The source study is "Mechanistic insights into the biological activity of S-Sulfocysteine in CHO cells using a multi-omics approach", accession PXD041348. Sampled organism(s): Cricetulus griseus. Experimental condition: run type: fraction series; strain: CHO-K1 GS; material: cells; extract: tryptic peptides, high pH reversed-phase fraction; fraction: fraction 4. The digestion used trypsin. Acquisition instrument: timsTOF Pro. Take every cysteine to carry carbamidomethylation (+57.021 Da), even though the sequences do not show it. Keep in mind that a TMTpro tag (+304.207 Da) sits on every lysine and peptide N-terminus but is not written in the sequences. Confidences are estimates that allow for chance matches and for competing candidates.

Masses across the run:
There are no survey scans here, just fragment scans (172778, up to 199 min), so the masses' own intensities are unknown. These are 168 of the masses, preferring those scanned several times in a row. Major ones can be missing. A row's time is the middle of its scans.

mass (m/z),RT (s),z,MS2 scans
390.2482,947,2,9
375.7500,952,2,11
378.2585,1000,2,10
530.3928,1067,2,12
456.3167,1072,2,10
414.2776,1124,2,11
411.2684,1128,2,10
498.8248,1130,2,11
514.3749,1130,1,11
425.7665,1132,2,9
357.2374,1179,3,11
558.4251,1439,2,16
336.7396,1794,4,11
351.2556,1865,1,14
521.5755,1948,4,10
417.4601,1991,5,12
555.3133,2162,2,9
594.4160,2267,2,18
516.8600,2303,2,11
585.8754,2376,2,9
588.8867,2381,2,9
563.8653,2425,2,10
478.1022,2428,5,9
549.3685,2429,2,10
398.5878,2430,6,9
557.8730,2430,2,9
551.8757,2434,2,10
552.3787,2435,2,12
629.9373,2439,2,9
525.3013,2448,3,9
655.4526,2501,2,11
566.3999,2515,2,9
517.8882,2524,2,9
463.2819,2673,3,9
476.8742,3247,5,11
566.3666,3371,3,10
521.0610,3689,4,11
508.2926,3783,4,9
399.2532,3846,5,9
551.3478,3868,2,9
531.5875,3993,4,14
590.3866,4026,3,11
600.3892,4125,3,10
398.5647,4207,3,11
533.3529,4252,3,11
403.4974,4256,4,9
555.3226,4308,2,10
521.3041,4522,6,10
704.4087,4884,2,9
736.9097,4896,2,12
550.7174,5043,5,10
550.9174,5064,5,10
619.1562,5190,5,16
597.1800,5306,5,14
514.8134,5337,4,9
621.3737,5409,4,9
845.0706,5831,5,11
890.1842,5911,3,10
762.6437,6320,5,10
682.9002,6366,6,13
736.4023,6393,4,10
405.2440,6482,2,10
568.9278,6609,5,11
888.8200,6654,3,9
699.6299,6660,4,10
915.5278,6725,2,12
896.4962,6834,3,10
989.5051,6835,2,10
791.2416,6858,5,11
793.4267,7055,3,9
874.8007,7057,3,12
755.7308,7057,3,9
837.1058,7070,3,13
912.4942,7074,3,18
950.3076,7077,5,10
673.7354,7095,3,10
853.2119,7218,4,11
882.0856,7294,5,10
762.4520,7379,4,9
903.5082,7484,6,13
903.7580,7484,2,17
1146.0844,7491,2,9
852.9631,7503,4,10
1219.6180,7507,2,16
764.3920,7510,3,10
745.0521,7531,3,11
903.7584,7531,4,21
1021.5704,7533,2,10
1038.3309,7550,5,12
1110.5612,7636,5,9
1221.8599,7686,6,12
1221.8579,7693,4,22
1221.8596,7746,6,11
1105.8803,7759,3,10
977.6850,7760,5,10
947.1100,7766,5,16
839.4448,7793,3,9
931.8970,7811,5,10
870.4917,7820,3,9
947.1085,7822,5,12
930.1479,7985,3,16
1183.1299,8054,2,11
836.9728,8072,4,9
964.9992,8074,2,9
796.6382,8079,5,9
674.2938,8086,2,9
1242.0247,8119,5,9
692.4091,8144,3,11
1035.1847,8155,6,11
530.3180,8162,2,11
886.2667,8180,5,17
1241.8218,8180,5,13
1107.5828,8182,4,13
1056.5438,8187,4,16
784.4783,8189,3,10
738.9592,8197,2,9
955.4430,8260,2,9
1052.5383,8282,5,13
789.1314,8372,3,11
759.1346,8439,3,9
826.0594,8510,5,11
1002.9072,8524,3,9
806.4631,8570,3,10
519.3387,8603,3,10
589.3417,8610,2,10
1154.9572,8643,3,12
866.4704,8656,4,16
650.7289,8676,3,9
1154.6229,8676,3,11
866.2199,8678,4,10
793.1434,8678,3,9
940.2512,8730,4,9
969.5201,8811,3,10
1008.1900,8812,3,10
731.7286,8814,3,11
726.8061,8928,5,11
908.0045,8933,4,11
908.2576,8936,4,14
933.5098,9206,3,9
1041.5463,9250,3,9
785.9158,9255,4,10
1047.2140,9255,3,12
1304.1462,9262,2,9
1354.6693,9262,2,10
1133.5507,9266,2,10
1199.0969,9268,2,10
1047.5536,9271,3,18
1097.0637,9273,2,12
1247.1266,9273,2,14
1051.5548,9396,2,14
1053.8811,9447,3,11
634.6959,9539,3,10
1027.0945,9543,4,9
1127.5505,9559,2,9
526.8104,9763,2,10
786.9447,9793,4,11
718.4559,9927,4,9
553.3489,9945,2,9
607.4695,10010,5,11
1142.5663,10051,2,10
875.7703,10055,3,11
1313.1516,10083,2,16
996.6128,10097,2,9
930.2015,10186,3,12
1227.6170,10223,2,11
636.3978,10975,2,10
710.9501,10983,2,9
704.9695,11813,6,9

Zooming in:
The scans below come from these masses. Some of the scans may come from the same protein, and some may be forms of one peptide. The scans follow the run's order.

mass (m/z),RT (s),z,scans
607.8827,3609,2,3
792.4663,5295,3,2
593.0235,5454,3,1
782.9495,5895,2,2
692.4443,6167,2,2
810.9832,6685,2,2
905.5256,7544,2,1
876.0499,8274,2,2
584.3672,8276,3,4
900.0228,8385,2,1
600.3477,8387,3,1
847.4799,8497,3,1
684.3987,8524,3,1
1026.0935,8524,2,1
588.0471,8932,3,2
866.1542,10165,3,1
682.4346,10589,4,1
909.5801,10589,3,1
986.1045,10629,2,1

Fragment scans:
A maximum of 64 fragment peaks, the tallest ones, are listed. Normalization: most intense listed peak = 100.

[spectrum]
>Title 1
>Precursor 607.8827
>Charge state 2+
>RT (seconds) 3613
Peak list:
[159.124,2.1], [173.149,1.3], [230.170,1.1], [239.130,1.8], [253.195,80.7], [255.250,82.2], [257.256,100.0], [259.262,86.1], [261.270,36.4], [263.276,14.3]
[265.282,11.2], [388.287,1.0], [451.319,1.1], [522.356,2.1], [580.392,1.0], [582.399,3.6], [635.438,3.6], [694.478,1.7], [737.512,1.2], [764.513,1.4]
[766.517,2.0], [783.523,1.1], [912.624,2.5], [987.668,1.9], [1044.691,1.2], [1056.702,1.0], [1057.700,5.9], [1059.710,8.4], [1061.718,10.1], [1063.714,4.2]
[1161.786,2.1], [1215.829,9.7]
Matched peaks: -
Matches:
1) TTIVIAHR - toss-up
Protein: Multidrug resistance protein 2 (PGY2, P21449) (or a close relative), if the peptide is right

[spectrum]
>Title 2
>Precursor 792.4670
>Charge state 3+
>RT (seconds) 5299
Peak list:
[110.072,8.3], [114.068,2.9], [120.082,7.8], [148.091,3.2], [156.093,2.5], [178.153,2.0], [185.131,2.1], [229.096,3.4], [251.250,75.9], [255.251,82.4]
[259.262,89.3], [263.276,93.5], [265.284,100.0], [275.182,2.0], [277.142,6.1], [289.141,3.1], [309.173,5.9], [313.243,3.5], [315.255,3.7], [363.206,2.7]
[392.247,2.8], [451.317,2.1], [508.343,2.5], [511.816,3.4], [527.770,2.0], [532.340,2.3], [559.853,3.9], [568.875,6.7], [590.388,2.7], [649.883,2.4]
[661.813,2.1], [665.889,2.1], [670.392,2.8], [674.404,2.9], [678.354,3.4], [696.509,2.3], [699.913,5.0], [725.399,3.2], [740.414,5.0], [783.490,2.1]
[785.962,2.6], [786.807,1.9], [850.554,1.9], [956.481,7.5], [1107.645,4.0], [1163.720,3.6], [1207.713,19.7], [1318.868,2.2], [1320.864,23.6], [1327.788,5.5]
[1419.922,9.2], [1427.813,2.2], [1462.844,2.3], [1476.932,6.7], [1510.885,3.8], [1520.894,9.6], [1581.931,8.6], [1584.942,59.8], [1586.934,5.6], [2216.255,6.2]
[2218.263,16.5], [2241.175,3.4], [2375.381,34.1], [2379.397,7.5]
Matched peaks: [(451.32, "y1"), (508.34, "y2"), (725.40, "y4"), (363.21, "y4^2"), (956.48, "y7"), (568.88, "b5^2"), (1320.86, "b7"), (1419.92, "b8"), (1476.93, "b9"), (559.85, "b5-H2O^2"), (786.81, "precursor-NH3^3")]
Matches:
1) KGQTLALVGSSGCGK - very likely
Protein: Multidrug resistance protein 2 (PGY2, P21449) (or a close relative)

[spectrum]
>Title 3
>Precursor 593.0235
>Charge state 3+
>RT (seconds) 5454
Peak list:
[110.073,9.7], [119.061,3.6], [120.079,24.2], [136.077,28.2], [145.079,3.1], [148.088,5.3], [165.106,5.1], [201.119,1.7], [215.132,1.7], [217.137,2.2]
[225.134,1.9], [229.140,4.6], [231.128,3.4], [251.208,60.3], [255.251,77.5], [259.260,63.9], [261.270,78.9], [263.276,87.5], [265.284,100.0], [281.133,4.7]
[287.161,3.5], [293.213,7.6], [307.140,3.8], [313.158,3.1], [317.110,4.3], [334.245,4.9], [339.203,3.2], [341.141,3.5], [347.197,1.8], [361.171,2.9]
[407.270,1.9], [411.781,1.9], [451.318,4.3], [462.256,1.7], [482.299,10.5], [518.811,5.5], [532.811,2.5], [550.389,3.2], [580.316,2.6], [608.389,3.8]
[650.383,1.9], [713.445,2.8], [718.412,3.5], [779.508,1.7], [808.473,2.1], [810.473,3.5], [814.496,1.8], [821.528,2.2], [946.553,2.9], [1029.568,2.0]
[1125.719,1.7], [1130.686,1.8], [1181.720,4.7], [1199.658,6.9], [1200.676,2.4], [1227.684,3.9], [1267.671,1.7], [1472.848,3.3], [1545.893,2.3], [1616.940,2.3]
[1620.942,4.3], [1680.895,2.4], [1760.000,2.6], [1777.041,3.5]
Matched peaks: [(451.32, "y1"), (550.39, "y2"), (713.45, "y3"), (814.50, "y4"), (608.39, "b2"), (532.81, "b6^2"), (1227.68, "b7"), (946.55, "b5-NH3"), (120.08, "Imm-F"), (136.08, "Imm-Y")]
Matches:
1) RFQINTYVK - very likely
Protein: Lysosome membrane protein 2 isoform X2 (Scarb2, A0A8C2QIA3)

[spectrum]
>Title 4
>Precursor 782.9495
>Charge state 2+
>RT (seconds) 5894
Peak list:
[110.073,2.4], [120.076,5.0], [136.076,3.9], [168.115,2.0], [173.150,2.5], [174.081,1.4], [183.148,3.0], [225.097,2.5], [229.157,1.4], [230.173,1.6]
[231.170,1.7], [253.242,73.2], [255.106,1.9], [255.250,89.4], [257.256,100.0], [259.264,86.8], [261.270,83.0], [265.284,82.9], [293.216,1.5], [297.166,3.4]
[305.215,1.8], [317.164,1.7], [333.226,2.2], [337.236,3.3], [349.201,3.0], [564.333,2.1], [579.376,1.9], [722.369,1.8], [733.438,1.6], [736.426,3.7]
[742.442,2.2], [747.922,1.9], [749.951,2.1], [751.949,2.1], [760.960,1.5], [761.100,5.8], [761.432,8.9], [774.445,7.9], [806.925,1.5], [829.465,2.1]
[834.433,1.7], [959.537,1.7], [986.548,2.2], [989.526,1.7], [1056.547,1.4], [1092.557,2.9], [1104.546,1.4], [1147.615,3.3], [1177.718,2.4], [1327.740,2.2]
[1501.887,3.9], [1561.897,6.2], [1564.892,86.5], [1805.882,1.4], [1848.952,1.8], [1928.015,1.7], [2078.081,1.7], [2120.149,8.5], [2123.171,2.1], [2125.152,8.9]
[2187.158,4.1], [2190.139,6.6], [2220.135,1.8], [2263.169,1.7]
Matched peaks: [(579.38, "y2"), (742.44, "y3"), (829.47, "y4"), (1147.62, "y7"), (736.43, "b4"), (774.45, "precursor-NH3^2"), (1564.89, "precursor"), (136.08, "Imm-Y"), (305.22, "whole tag")]
Matches:
1) LGNFSYQK - very likely
Protein: Pseudouridylate synthase 7 homolog (H671_1g3069, A0A061IP45)

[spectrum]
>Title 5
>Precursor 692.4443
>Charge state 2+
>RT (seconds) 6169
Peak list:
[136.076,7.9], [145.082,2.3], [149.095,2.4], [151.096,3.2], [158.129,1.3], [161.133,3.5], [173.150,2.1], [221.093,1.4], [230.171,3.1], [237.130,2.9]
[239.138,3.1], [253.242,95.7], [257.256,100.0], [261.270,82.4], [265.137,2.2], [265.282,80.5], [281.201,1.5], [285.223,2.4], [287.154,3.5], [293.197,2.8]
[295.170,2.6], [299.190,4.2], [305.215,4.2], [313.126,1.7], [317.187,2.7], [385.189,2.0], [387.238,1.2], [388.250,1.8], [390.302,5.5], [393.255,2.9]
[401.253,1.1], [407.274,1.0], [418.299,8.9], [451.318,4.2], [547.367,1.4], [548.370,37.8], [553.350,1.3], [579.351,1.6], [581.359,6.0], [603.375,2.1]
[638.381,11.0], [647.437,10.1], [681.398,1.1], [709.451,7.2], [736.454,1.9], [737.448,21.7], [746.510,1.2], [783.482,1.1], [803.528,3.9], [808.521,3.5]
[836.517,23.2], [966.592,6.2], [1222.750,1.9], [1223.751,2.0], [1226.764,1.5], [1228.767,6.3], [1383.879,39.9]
Matched peaks: [(451.32, "y1"), (548.37, "y2"), (647.44, "y3"), (746.51, "y4"), (803.53, "y5"), (966.59, "y6"), (418.30, "b1"), (581.36, "b2"), (638.38, "b3"), (737.45, "b4"), (836.52, "b5"), (390.30, "a1"), (709.45, "a4"), (808.52, "a5"), (1383.88, "precursor"), (136.08, "Imm-Y"), (305.22, "whole tag")]
Matches:
1) IYGVVPK - near certain
Protein: Ribonuclease T2 isoform X1 (Rnaset2, A0A8C2N4F0)

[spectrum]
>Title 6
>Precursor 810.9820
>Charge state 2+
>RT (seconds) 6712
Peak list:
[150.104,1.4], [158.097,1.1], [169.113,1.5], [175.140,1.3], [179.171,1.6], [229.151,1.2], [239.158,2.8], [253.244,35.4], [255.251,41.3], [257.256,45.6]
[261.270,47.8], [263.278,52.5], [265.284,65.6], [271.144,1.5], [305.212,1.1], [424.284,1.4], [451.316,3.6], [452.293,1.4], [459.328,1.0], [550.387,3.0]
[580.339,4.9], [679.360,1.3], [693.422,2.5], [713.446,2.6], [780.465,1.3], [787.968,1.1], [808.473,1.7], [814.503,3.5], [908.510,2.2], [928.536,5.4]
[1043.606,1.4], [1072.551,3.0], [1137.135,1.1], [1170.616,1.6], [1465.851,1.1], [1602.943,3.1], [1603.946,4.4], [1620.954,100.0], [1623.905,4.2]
Compared with scan 3, this peptide measures about 156.10 Da lighter. Recurring here: that scan's y1, y2, y3 and y4.
Matched peaks: [(451.32, "y1"), (550.39, "y2"), (713.45, "y3"), (814.50, "y4"), (928.54, "y5"), (580.34, "b2"), (693.42, "b3"), (908.51, "b5"), (424.28, "a1"), (1620.95, "precursor"), (305.21, "whole tag")]
Matches:
1) FQINTYVK - very likely
Protein: Lysosome membrane protein 2 isoform X2 (Scarb2, A0A8C2QIA3)

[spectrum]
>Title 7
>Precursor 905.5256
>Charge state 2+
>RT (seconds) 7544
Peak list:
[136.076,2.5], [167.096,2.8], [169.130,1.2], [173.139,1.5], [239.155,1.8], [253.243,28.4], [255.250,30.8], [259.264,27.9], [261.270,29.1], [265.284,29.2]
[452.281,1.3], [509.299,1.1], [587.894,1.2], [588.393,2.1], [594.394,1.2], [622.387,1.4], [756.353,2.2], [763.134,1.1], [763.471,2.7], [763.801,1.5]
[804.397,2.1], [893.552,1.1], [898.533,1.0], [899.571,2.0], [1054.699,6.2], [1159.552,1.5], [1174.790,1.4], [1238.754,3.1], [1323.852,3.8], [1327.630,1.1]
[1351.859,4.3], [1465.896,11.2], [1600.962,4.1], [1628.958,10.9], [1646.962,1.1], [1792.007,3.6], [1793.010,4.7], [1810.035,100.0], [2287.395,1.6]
Matched peaks: [(756.35, "y6"), (452.28, "b1"), (509.30, "b2"), (622.39, "b3"), (1054.70, "b4"), (1238.75, "b6"), (1351.86, "b7"), (1465.90, "b8"), (1628.96, "b9"), (594.39, "a3"), (1323.85, "a7"), (1600.96, "a9"), (1810.04, "precursor"), (136.08, "Imm-Y")]
Matches:
1) FGIKPSINYY - very likely
Protein: Ribonuclease T2 isoform X1 (Rnaset2, A0A8C2N4F0)

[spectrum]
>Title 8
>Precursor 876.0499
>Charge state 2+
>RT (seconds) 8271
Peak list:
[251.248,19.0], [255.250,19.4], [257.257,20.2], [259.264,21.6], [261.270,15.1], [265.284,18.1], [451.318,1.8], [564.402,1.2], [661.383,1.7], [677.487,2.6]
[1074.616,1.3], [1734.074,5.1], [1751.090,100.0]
Matched peaks: [(451.32, "y1"), (564.40, "y2"), (677.49, "y3"), (661.38, "b3"), (1074.62, "b7"), (1751.09, "precursor")]
Matches:
1) QLDLNSVLLK - very likely
Protein: Ribonuclease T2 isoform X1 (Rnaset2, A0A8C2N4F0)

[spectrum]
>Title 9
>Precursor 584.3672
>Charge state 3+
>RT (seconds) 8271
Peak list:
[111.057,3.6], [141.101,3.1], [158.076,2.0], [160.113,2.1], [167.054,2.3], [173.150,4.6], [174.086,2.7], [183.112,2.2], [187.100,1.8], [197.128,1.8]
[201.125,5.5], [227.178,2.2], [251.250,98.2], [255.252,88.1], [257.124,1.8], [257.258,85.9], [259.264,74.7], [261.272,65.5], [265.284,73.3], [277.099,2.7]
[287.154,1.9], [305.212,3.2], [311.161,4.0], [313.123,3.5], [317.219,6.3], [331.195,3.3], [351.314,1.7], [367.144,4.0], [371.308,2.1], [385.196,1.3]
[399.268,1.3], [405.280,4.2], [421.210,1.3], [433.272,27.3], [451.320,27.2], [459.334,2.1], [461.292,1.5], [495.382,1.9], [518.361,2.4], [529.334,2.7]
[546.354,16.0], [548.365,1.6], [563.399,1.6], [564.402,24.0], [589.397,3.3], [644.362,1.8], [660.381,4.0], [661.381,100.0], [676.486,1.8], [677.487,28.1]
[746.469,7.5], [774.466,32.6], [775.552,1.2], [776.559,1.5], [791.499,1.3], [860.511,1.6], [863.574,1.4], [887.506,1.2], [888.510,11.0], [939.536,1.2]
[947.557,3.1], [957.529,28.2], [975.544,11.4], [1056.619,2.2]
The same neutral mass as scan 8, in a different charge state and at about the same time. Shared peaks include scan 8's b3, y1, y2 and y3.
Matched peaks: [(451.32, "y1"), (564.40, "y2"), (677.49, "y3"), (776.56, "y4"), (863.57, "y5"), (433.27, "b1"), (546.35, "b2"), (661.38, "b3"), (774.47, "b4"), (888.51, "b5"), (975.54, "b6"), (529.33, "b2-NH3"), (644.36, "b3-NH3"), (957.53, "b6-H2O"), (405.28, "a1"), (518.36, "a2"), (746.47, "a4"), (860.51, "a5"), (305.21, "whole tag")]
Matches:
1) QLDLNSVLLK - near certain
Protein: Ribonuclease T2 isoform X1 (Rnaset2, A0A8C2N4F0)

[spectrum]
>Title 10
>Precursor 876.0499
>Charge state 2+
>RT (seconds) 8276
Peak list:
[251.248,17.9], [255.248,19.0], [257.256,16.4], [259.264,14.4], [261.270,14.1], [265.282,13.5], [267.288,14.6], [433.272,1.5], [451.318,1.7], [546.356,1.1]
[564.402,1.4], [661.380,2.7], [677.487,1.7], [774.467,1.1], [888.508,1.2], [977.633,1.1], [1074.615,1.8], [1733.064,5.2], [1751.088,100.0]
The same precursor as scan 8 and at about the same time. The peaks in common include scan 8's b3, b7, y1, y2 and y3.
Matched peaks: [(451.32, "y1"), (564.40, "y2"), (677.49, "y3"), (977.63, "y6"), (433.27, "b1"), (546.36, "b2"), (661.38, "b3"), (774.47, "b4"), (888.51, "b5"), (1074.62, "b7"), (1751.09, "precursor")]
Matches:
1) QLDLNSVLLK - very likely
Protein: Ribonuclease T2 isoform X1 (Rnaset2, A0A8C2N4F0)

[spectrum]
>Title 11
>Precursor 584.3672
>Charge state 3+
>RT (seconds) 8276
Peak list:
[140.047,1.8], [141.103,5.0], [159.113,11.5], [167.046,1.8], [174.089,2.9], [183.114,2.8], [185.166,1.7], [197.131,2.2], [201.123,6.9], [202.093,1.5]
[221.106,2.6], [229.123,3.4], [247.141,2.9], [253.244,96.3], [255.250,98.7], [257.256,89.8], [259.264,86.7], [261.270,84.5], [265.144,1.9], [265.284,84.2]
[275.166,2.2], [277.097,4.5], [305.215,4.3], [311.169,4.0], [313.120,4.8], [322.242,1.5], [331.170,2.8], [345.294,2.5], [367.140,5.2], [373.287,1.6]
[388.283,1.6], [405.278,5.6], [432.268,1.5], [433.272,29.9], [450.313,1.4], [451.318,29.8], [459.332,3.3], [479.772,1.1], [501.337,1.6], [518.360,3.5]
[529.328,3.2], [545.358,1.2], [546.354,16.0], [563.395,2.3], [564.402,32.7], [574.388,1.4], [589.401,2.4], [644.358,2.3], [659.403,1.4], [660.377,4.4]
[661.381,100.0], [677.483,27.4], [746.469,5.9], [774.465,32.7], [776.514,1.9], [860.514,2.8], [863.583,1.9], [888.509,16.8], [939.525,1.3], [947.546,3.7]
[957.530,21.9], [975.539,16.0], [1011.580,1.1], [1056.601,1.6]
The same precursor as scan 9 and at about the same time. Recurring here: that scan's b3, b4, b5, b6, y1, y2, y3 and y5.
Matched peaks: [(451.32, "y1"), (564.40, "y2"), (677.48, "y3"), (863.58, "y5"), (433.27, "b1"), (546.35, "b2"), (661.38, "b3"), (774.47, "b4"), (888.51, "b5"), (975.54, "b6"), (529.33, "b2-NH3"), (644.36, "b3-NH3"), (957.53, "b6-H2O"), (1056.60, "b7-H2O"), (405.28, "a1"), (518.36, "a2"), (746.47, "a4"), (860.51, "a5"), (947.55, "a6"), (305.22, "whole tag")]
Matches:
1) QLDLNSVLLK - near certain
Protein: Ribonuclease T2 isoform X1 (Rnaset2, A0A8C2N4F0)

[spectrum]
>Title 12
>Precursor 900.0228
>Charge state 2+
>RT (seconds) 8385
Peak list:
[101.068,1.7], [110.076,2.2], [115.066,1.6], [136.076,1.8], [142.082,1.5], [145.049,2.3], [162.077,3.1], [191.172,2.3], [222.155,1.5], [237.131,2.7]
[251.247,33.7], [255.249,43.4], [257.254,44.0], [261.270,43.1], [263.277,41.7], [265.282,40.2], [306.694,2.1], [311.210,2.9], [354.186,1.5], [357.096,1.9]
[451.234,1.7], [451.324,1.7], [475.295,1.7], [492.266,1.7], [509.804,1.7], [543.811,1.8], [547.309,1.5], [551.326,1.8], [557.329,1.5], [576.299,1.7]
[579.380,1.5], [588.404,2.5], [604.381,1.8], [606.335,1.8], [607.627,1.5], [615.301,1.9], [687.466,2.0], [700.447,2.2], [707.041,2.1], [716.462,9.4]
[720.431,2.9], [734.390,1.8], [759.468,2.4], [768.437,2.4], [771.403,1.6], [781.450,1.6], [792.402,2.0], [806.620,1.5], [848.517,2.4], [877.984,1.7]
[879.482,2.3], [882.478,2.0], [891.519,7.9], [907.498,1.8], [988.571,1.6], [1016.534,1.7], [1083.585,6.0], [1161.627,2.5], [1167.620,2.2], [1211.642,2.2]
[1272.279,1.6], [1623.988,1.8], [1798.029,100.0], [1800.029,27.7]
Matched peaks: -
Matches: no reliable match

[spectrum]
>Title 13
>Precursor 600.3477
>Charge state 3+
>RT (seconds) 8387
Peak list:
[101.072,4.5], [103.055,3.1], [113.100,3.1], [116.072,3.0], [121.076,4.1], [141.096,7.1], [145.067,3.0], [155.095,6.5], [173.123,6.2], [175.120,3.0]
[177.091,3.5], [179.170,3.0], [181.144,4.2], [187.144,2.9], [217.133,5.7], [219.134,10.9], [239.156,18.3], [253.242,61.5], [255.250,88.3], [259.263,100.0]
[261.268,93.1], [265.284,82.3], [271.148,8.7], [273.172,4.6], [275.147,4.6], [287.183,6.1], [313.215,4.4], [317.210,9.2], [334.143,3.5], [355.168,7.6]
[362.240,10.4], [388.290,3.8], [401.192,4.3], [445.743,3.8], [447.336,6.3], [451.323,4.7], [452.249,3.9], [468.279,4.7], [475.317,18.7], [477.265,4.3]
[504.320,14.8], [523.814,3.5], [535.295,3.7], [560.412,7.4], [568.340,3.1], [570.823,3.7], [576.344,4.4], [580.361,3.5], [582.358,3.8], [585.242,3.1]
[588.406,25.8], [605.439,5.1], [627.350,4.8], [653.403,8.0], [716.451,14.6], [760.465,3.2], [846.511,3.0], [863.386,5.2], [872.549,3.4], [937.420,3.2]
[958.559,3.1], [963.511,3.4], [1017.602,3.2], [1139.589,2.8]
Matched peaks: [(451.32, "y1"), (582.36, "y2"), (653.40, "y3"), (362.24, "b1"), (475.32, "b2"), (588.41, "b3"), (716.45, "b4"), (560.41, "a3"), (101.07, "Imm-Q")]
Matches:
1) GILQPFADAMK - toss-up
Protein: NADH-ubiquinone oxidoreductase chain 1 (NADH1, Q27PQ5), if the peptide is right

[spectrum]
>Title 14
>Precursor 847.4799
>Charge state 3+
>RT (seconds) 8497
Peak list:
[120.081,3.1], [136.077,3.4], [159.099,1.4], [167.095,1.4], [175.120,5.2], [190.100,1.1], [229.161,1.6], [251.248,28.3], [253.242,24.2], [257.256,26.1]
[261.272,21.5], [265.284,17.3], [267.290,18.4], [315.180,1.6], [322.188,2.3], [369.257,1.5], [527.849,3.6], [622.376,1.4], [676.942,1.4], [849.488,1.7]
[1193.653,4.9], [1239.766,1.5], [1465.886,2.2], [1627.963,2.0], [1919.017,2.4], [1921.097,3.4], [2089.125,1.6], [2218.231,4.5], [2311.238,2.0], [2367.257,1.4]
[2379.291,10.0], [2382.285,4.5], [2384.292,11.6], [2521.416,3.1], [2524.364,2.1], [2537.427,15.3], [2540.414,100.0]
Matched peaks: [(175.12, "y1"), (322.19, "y2"), (1919.02, "y13"), (2089.13, "y15"), (622.38, "b3"), (527.85, "b4^2"), (1465.89, "b8"), (120.08, "Imm-F"), (136.08, "Imm-Y")]
Matches:
1) FGIKPSINYYQLADFR - very likely
Protein: Ribonuclease T2 isoform X1 (Rnaset2, A0A8C2N4F0)

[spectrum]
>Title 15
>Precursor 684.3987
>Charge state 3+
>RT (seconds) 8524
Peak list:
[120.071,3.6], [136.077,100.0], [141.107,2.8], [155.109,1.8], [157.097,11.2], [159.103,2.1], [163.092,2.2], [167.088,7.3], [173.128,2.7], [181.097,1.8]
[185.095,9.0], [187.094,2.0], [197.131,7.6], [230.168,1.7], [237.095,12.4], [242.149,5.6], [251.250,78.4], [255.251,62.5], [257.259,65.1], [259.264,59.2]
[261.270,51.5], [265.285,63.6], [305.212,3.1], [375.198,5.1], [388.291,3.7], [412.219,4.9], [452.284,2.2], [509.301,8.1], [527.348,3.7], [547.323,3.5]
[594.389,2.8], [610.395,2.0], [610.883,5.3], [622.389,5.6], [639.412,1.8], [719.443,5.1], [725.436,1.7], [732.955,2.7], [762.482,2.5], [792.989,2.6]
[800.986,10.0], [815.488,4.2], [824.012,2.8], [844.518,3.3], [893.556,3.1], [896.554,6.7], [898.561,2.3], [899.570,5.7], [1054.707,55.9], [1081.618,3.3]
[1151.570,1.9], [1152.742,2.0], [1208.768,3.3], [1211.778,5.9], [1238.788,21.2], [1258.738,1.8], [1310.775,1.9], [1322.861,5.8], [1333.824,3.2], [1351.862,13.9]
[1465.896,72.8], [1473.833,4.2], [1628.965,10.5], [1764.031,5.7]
Relative to scan 7, the neutral mass is about 241.14 Da heavier. The peaks in common include scan 7's b1, b2, b3, b4, b7, b8 and b9.
Matched peaks: [(452.28, "b1"), (509.30, "b2"), (622.39, "b3"), (1054.71, "b4"), (1238.79, "b6"), (1351.86, "b7"), (1465.90, "b8"), (1628.97, "b9"), (242.15, "y2-H2O"), (610.88, "b6-H2O^2"), (1333.82, "b7-H2O"), (594.39, "a3"), (412.22, "int(PSIN)"), (136.08, "Imm-Y")]
Matches:
1) FGIKPSINYYQL - near certain
Protein: Ribonuclease T2 isoform X1 (Rnaset2, A0A8C2N4F0)

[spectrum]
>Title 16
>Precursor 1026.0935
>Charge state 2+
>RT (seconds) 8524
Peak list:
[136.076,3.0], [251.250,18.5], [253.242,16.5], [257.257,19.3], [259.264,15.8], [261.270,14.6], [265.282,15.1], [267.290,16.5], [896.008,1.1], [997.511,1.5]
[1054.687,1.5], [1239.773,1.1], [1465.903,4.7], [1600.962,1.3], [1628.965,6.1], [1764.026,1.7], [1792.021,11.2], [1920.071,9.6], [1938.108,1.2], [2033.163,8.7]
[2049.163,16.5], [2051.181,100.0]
The same neutral mass as scan 15, in a different charge state and at about the same time. Recurring here: that scan's b4, b8 and b9.
Matched peaks: [(997.51, "y8"), (1054.69, "b4"), (1465.90, "b8"), (1628.97, "b9"), (1792.02, "b10"), (1920.07, "b11"), (1600.96, "a9"), (1764.03, "a10"), (2051.18, "precursor"), (136.08, "Imm-Y")]
Matches:
1) FGIKPSINYYQL - very likely
Protein: Ribonuclease T2 isoform X1 (Rnaset2, A0A8C2N4F0)

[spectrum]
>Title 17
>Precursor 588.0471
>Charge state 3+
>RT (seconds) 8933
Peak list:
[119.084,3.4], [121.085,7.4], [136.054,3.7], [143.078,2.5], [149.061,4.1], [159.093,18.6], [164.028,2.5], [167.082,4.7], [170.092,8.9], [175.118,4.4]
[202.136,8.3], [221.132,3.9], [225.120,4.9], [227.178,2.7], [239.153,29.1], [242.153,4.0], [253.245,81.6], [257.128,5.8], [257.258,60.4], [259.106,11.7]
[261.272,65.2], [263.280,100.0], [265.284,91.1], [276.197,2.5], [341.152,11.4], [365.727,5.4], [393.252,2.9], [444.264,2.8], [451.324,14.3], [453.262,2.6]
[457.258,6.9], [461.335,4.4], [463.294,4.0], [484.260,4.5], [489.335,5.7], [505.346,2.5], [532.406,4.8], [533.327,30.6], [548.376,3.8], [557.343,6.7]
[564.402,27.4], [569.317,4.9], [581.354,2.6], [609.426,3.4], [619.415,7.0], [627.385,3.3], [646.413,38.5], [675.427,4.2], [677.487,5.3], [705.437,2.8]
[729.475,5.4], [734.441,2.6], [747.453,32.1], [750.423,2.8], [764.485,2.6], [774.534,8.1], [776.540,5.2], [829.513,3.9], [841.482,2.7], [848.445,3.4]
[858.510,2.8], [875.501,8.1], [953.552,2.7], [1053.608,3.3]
Matched peaks: [(451.32, "y1"), (564.40, "y2"), (677.49, "y3"), (774.53, "y4"), (533.33, "b2"), (646.41, "b3"), (747.45, "b4"), (875.50, "b5")]
Matches:
1) VELTQLPLLK - near certain
Protein: Lysosome membrane protein 2 isoform X2 (Scarb2, A0A8C2QIA3)

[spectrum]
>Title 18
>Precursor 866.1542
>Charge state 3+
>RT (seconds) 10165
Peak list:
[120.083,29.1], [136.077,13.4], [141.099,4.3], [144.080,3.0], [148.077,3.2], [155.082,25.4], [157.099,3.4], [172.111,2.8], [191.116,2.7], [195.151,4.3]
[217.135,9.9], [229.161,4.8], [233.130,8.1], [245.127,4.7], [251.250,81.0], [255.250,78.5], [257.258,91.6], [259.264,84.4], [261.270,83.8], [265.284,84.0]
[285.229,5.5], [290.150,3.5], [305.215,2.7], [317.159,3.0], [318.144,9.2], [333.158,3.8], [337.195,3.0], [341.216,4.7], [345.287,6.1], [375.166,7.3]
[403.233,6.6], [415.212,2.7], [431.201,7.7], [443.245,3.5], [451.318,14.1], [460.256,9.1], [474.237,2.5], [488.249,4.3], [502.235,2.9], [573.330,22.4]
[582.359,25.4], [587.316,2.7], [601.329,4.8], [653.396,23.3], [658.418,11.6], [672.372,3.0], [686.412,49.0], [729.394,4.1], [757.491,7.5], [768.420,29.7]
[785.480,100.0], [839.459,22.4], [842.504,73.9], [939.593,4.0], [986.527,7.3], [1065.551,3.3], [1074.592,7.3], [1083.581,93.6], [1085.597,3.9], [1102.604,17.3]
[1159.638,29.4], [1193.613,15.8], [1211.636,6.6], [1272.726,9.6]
Matched peaks: [(451.32, "y1"), (582.36, "y2"), (653.40, "y3"), (768.42, "y4"), (839.46, "y5"), (986.53, "y6"), (1083.58, "y7"), (1211.64, "y8"), (573.33, "b3"), (686.41, "b4"), (785.48, "b5"), (842.50, "b6"), (1159.64, "b9"), (1272.73, "b10"), (1085.60, "b8-NH3"), (658.42, "a4"), (757.49, "a5"), (155.08, "int(GP)"), (217.14, "int(PF-CO)"), (245.13, "int(PF)"), (318.14, "int(GPY)"), (375.17, "int(GPYG)"), (672.37, "int(PYGILQ)"), (136.08, "Imm-Y"), (305.22, "whole tag")]
Matches:
1) GPNIVGPYGILQPFADAMK - near certain
Protein: NADH-ubiquinone oxidoreductase chain 1 (NADH1, Q27PQ5)

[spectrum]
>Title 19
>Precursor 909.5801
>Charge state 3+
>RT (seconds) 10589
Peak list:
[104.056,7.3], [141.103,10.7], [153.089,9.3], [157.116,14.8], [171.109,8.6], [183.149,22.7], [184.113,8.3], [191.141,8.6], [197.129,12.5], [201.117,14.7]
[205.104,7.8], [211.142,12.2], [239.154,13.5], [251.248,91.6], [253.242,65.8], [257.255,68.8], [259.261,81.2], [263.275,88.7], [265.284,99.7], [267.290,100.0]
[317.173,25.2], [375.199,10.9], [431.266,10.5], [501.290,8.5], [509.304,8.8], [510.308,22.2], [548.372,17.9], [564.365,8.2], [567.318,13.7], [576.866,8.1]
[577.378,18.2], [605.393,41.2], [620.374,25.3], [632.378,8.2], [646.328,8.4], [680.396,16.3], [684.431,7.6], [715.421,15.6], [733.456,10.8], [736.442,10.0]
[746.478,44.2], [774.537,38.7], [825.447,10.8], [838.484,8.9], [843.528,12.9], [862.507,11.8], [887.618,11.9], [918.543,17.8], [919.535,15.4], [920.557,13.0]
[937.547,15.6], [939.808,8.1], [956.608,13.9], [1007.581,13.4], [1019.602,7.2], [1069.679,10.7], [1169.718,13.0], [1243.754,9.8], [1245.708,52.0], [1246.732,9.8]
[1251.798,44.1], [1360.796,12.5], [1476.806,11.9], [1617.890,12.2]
Matched peaks: [(774.54, "y4"), (887.62, "y5"), (746.48, "b4"), (843.53, "b5"), (956.61, "b6"), (1069.68, "b7"), (1251.80, "b9-H2O"), (605.39, "a3")]
Matches:
1) TINIPLLTVVELTQLPLLK - very likely
Protein: Lysosome membrane protein 2 isoform X2 (Scarb2, A0A8C2QIA3)

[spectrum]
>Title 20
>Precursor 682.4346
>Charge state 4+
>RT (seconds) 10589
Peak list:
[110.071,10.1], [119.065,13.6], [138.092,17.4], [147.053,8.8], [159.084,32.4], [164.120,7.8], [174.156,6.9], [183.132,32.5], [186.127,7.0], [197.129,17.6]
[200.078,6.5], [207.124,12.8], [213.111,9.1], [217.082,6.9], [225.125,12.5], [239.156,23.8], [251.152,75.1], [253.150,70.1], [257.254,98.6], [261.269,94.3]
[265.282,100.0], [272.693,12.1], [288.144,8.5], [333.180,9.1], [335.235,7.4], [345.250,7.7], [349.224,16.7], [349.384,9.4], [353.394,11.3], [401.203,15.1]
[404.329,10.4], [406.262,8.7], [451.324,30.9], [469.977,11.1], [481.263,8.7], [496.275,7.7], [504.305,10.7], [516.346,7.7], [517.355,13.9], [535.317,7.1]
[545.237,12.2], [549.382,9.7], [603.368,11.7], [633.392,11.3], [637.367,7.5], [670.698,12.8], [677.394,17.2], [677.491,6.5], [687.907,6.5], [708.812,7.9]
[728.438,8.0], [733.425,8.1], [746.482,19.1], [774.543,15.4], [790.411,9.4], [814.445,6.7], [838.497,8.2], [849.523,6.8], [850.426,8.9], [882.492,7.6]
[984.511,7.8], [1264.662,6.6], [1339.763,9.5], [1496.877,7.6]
Against scan 17, this peptide measures about 964.59 Da heavier. Shared peaks include that scan's y1, y3 and y4.
Matched peaks: [(451.32, "y1"), (677.49, "y3"), (774.54, "y4"), (406.26, "b1"), (633.39, "b3"), (746.48, "b4")]
Matches:
1) TINIPLLTVVELTQLPLLK - very likely
Protein: Lysosome membrane protein 2 isoform X2 (Scarb2, A0A8C2QIA3)

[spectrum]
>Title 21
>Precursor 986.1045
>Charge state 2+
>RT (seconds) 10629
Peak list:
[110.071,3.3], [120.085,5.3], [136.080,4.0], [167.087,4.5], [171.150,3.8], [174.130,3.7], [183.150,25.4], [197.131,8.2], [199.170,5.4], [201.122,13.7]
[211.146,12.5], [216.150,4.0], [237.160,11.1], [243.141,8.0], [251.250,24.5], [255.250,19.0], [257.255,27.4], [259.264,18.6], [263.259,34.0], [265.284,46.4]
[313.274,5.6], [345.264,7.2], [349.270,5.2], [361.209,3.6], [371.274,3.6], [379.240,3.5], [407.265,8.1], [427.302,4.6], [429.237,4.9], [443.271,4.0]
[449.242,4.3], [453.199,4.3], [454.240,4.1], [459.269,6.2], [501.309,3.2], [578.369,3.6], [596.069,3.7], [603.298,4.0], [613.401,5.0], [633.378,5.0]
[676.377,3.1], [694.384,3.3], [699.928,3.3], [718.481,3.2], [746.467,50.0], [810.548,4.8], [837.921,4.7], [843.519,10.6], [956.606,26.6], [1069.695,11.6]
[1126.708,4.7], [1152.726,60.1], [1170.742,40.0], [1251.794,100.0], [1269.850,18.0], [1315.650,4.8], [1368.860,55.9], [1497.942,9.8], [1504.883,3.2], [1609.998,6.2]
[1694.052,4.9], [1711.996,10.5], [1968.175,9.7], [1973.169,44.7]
Compared with scan 19, the neutral mass is about 755.52 Da lighter. The peaks in common include that scan's b4, b5, b6 and b7.
Matched peaks: [(361.21, "y3"), (633.38, "b3"), (746.47, "b4"), (843.52, "b5"), (956.61, "b6"), (1069.70, "b7"), (1170.74, "b8"), (1368.86, "b10"), (1497.94, "b11"), (1152.73, "b8-H2O"), (1251.79, "b9-H2O"), (1694.05, "b13-H2O"), (201.12, "int(TV)")]
Matches:
1) TINIPLLTVVELTQL - near certain
Protein: Lysosome membrane protein 2 isoform X2 (Scarb2, A0A8C2QIA3)

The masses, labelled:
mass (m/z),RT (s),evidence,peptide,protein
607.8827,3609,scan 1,TTIVIAHR (uncertain),"PGY2 (or a close relative), if the peptide is right"
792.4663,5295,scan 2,KGQTLALVGSSGCGK,PGY2 (or a close relative)
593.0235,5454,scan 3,RFQINTYVK,Scarb2
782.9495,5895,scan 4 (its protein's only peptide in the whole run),LGNFSYQK,Pseudouridylate synthase 7 homolog (A0A061IP45) (rests on one peptide)
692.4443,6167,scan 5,IYGVVPK,Rnaset2
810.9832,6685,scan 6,FQINTYVK,Scarb2
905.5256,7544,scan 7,FGIKPSINYY,Rnaset2
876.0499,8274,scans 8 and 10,QLDLNSVLLK,Rnaset2
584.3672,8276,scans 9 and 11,QLDLNSVLLK,Rnaset2
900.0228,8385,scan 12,unknown,-
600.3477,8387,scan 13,GILQPFADAMK (uncertain),"NADH1, if the peptide is right"
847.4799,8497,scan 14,FGIKPSINYYQLADFR,Rnaset2
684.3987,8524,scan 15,FGIKPSINYYQL,Rnaset2
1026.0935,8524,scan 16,FGIKPSINYYQL,Rnaset2
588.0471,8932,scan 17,VELTQLPLLK,Scarb2
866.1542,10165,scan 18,GPNIVGPYGILQPFADAMK,NADH1
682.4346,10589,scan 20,TINIPLLTVVELTQLPLLK,Scarb2
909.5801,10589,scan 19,TINIPLLTVVELTQLPLLK,Scarb2
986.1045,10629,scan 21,TINIPLLTVVELTQL,Scarb2

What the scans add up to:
- Scans 3, 6, 17, 19, 20 and 21: 5 peptides of Lysosome membrane protein 2 isoform X2 (Scarb2, A0A8C2QIA3). These scans cover residues 135-153 and 382-390 of its 478 residues.
- Scans 5, 7, 8, 9, 10, 11, 14, 15 and 16: 5 peptides of Ribonuclease T2 isoform X1 (Rnaset2, A0A8C2N4F0). These scans cover residues 148-173 and 179-185 of its 259 residues.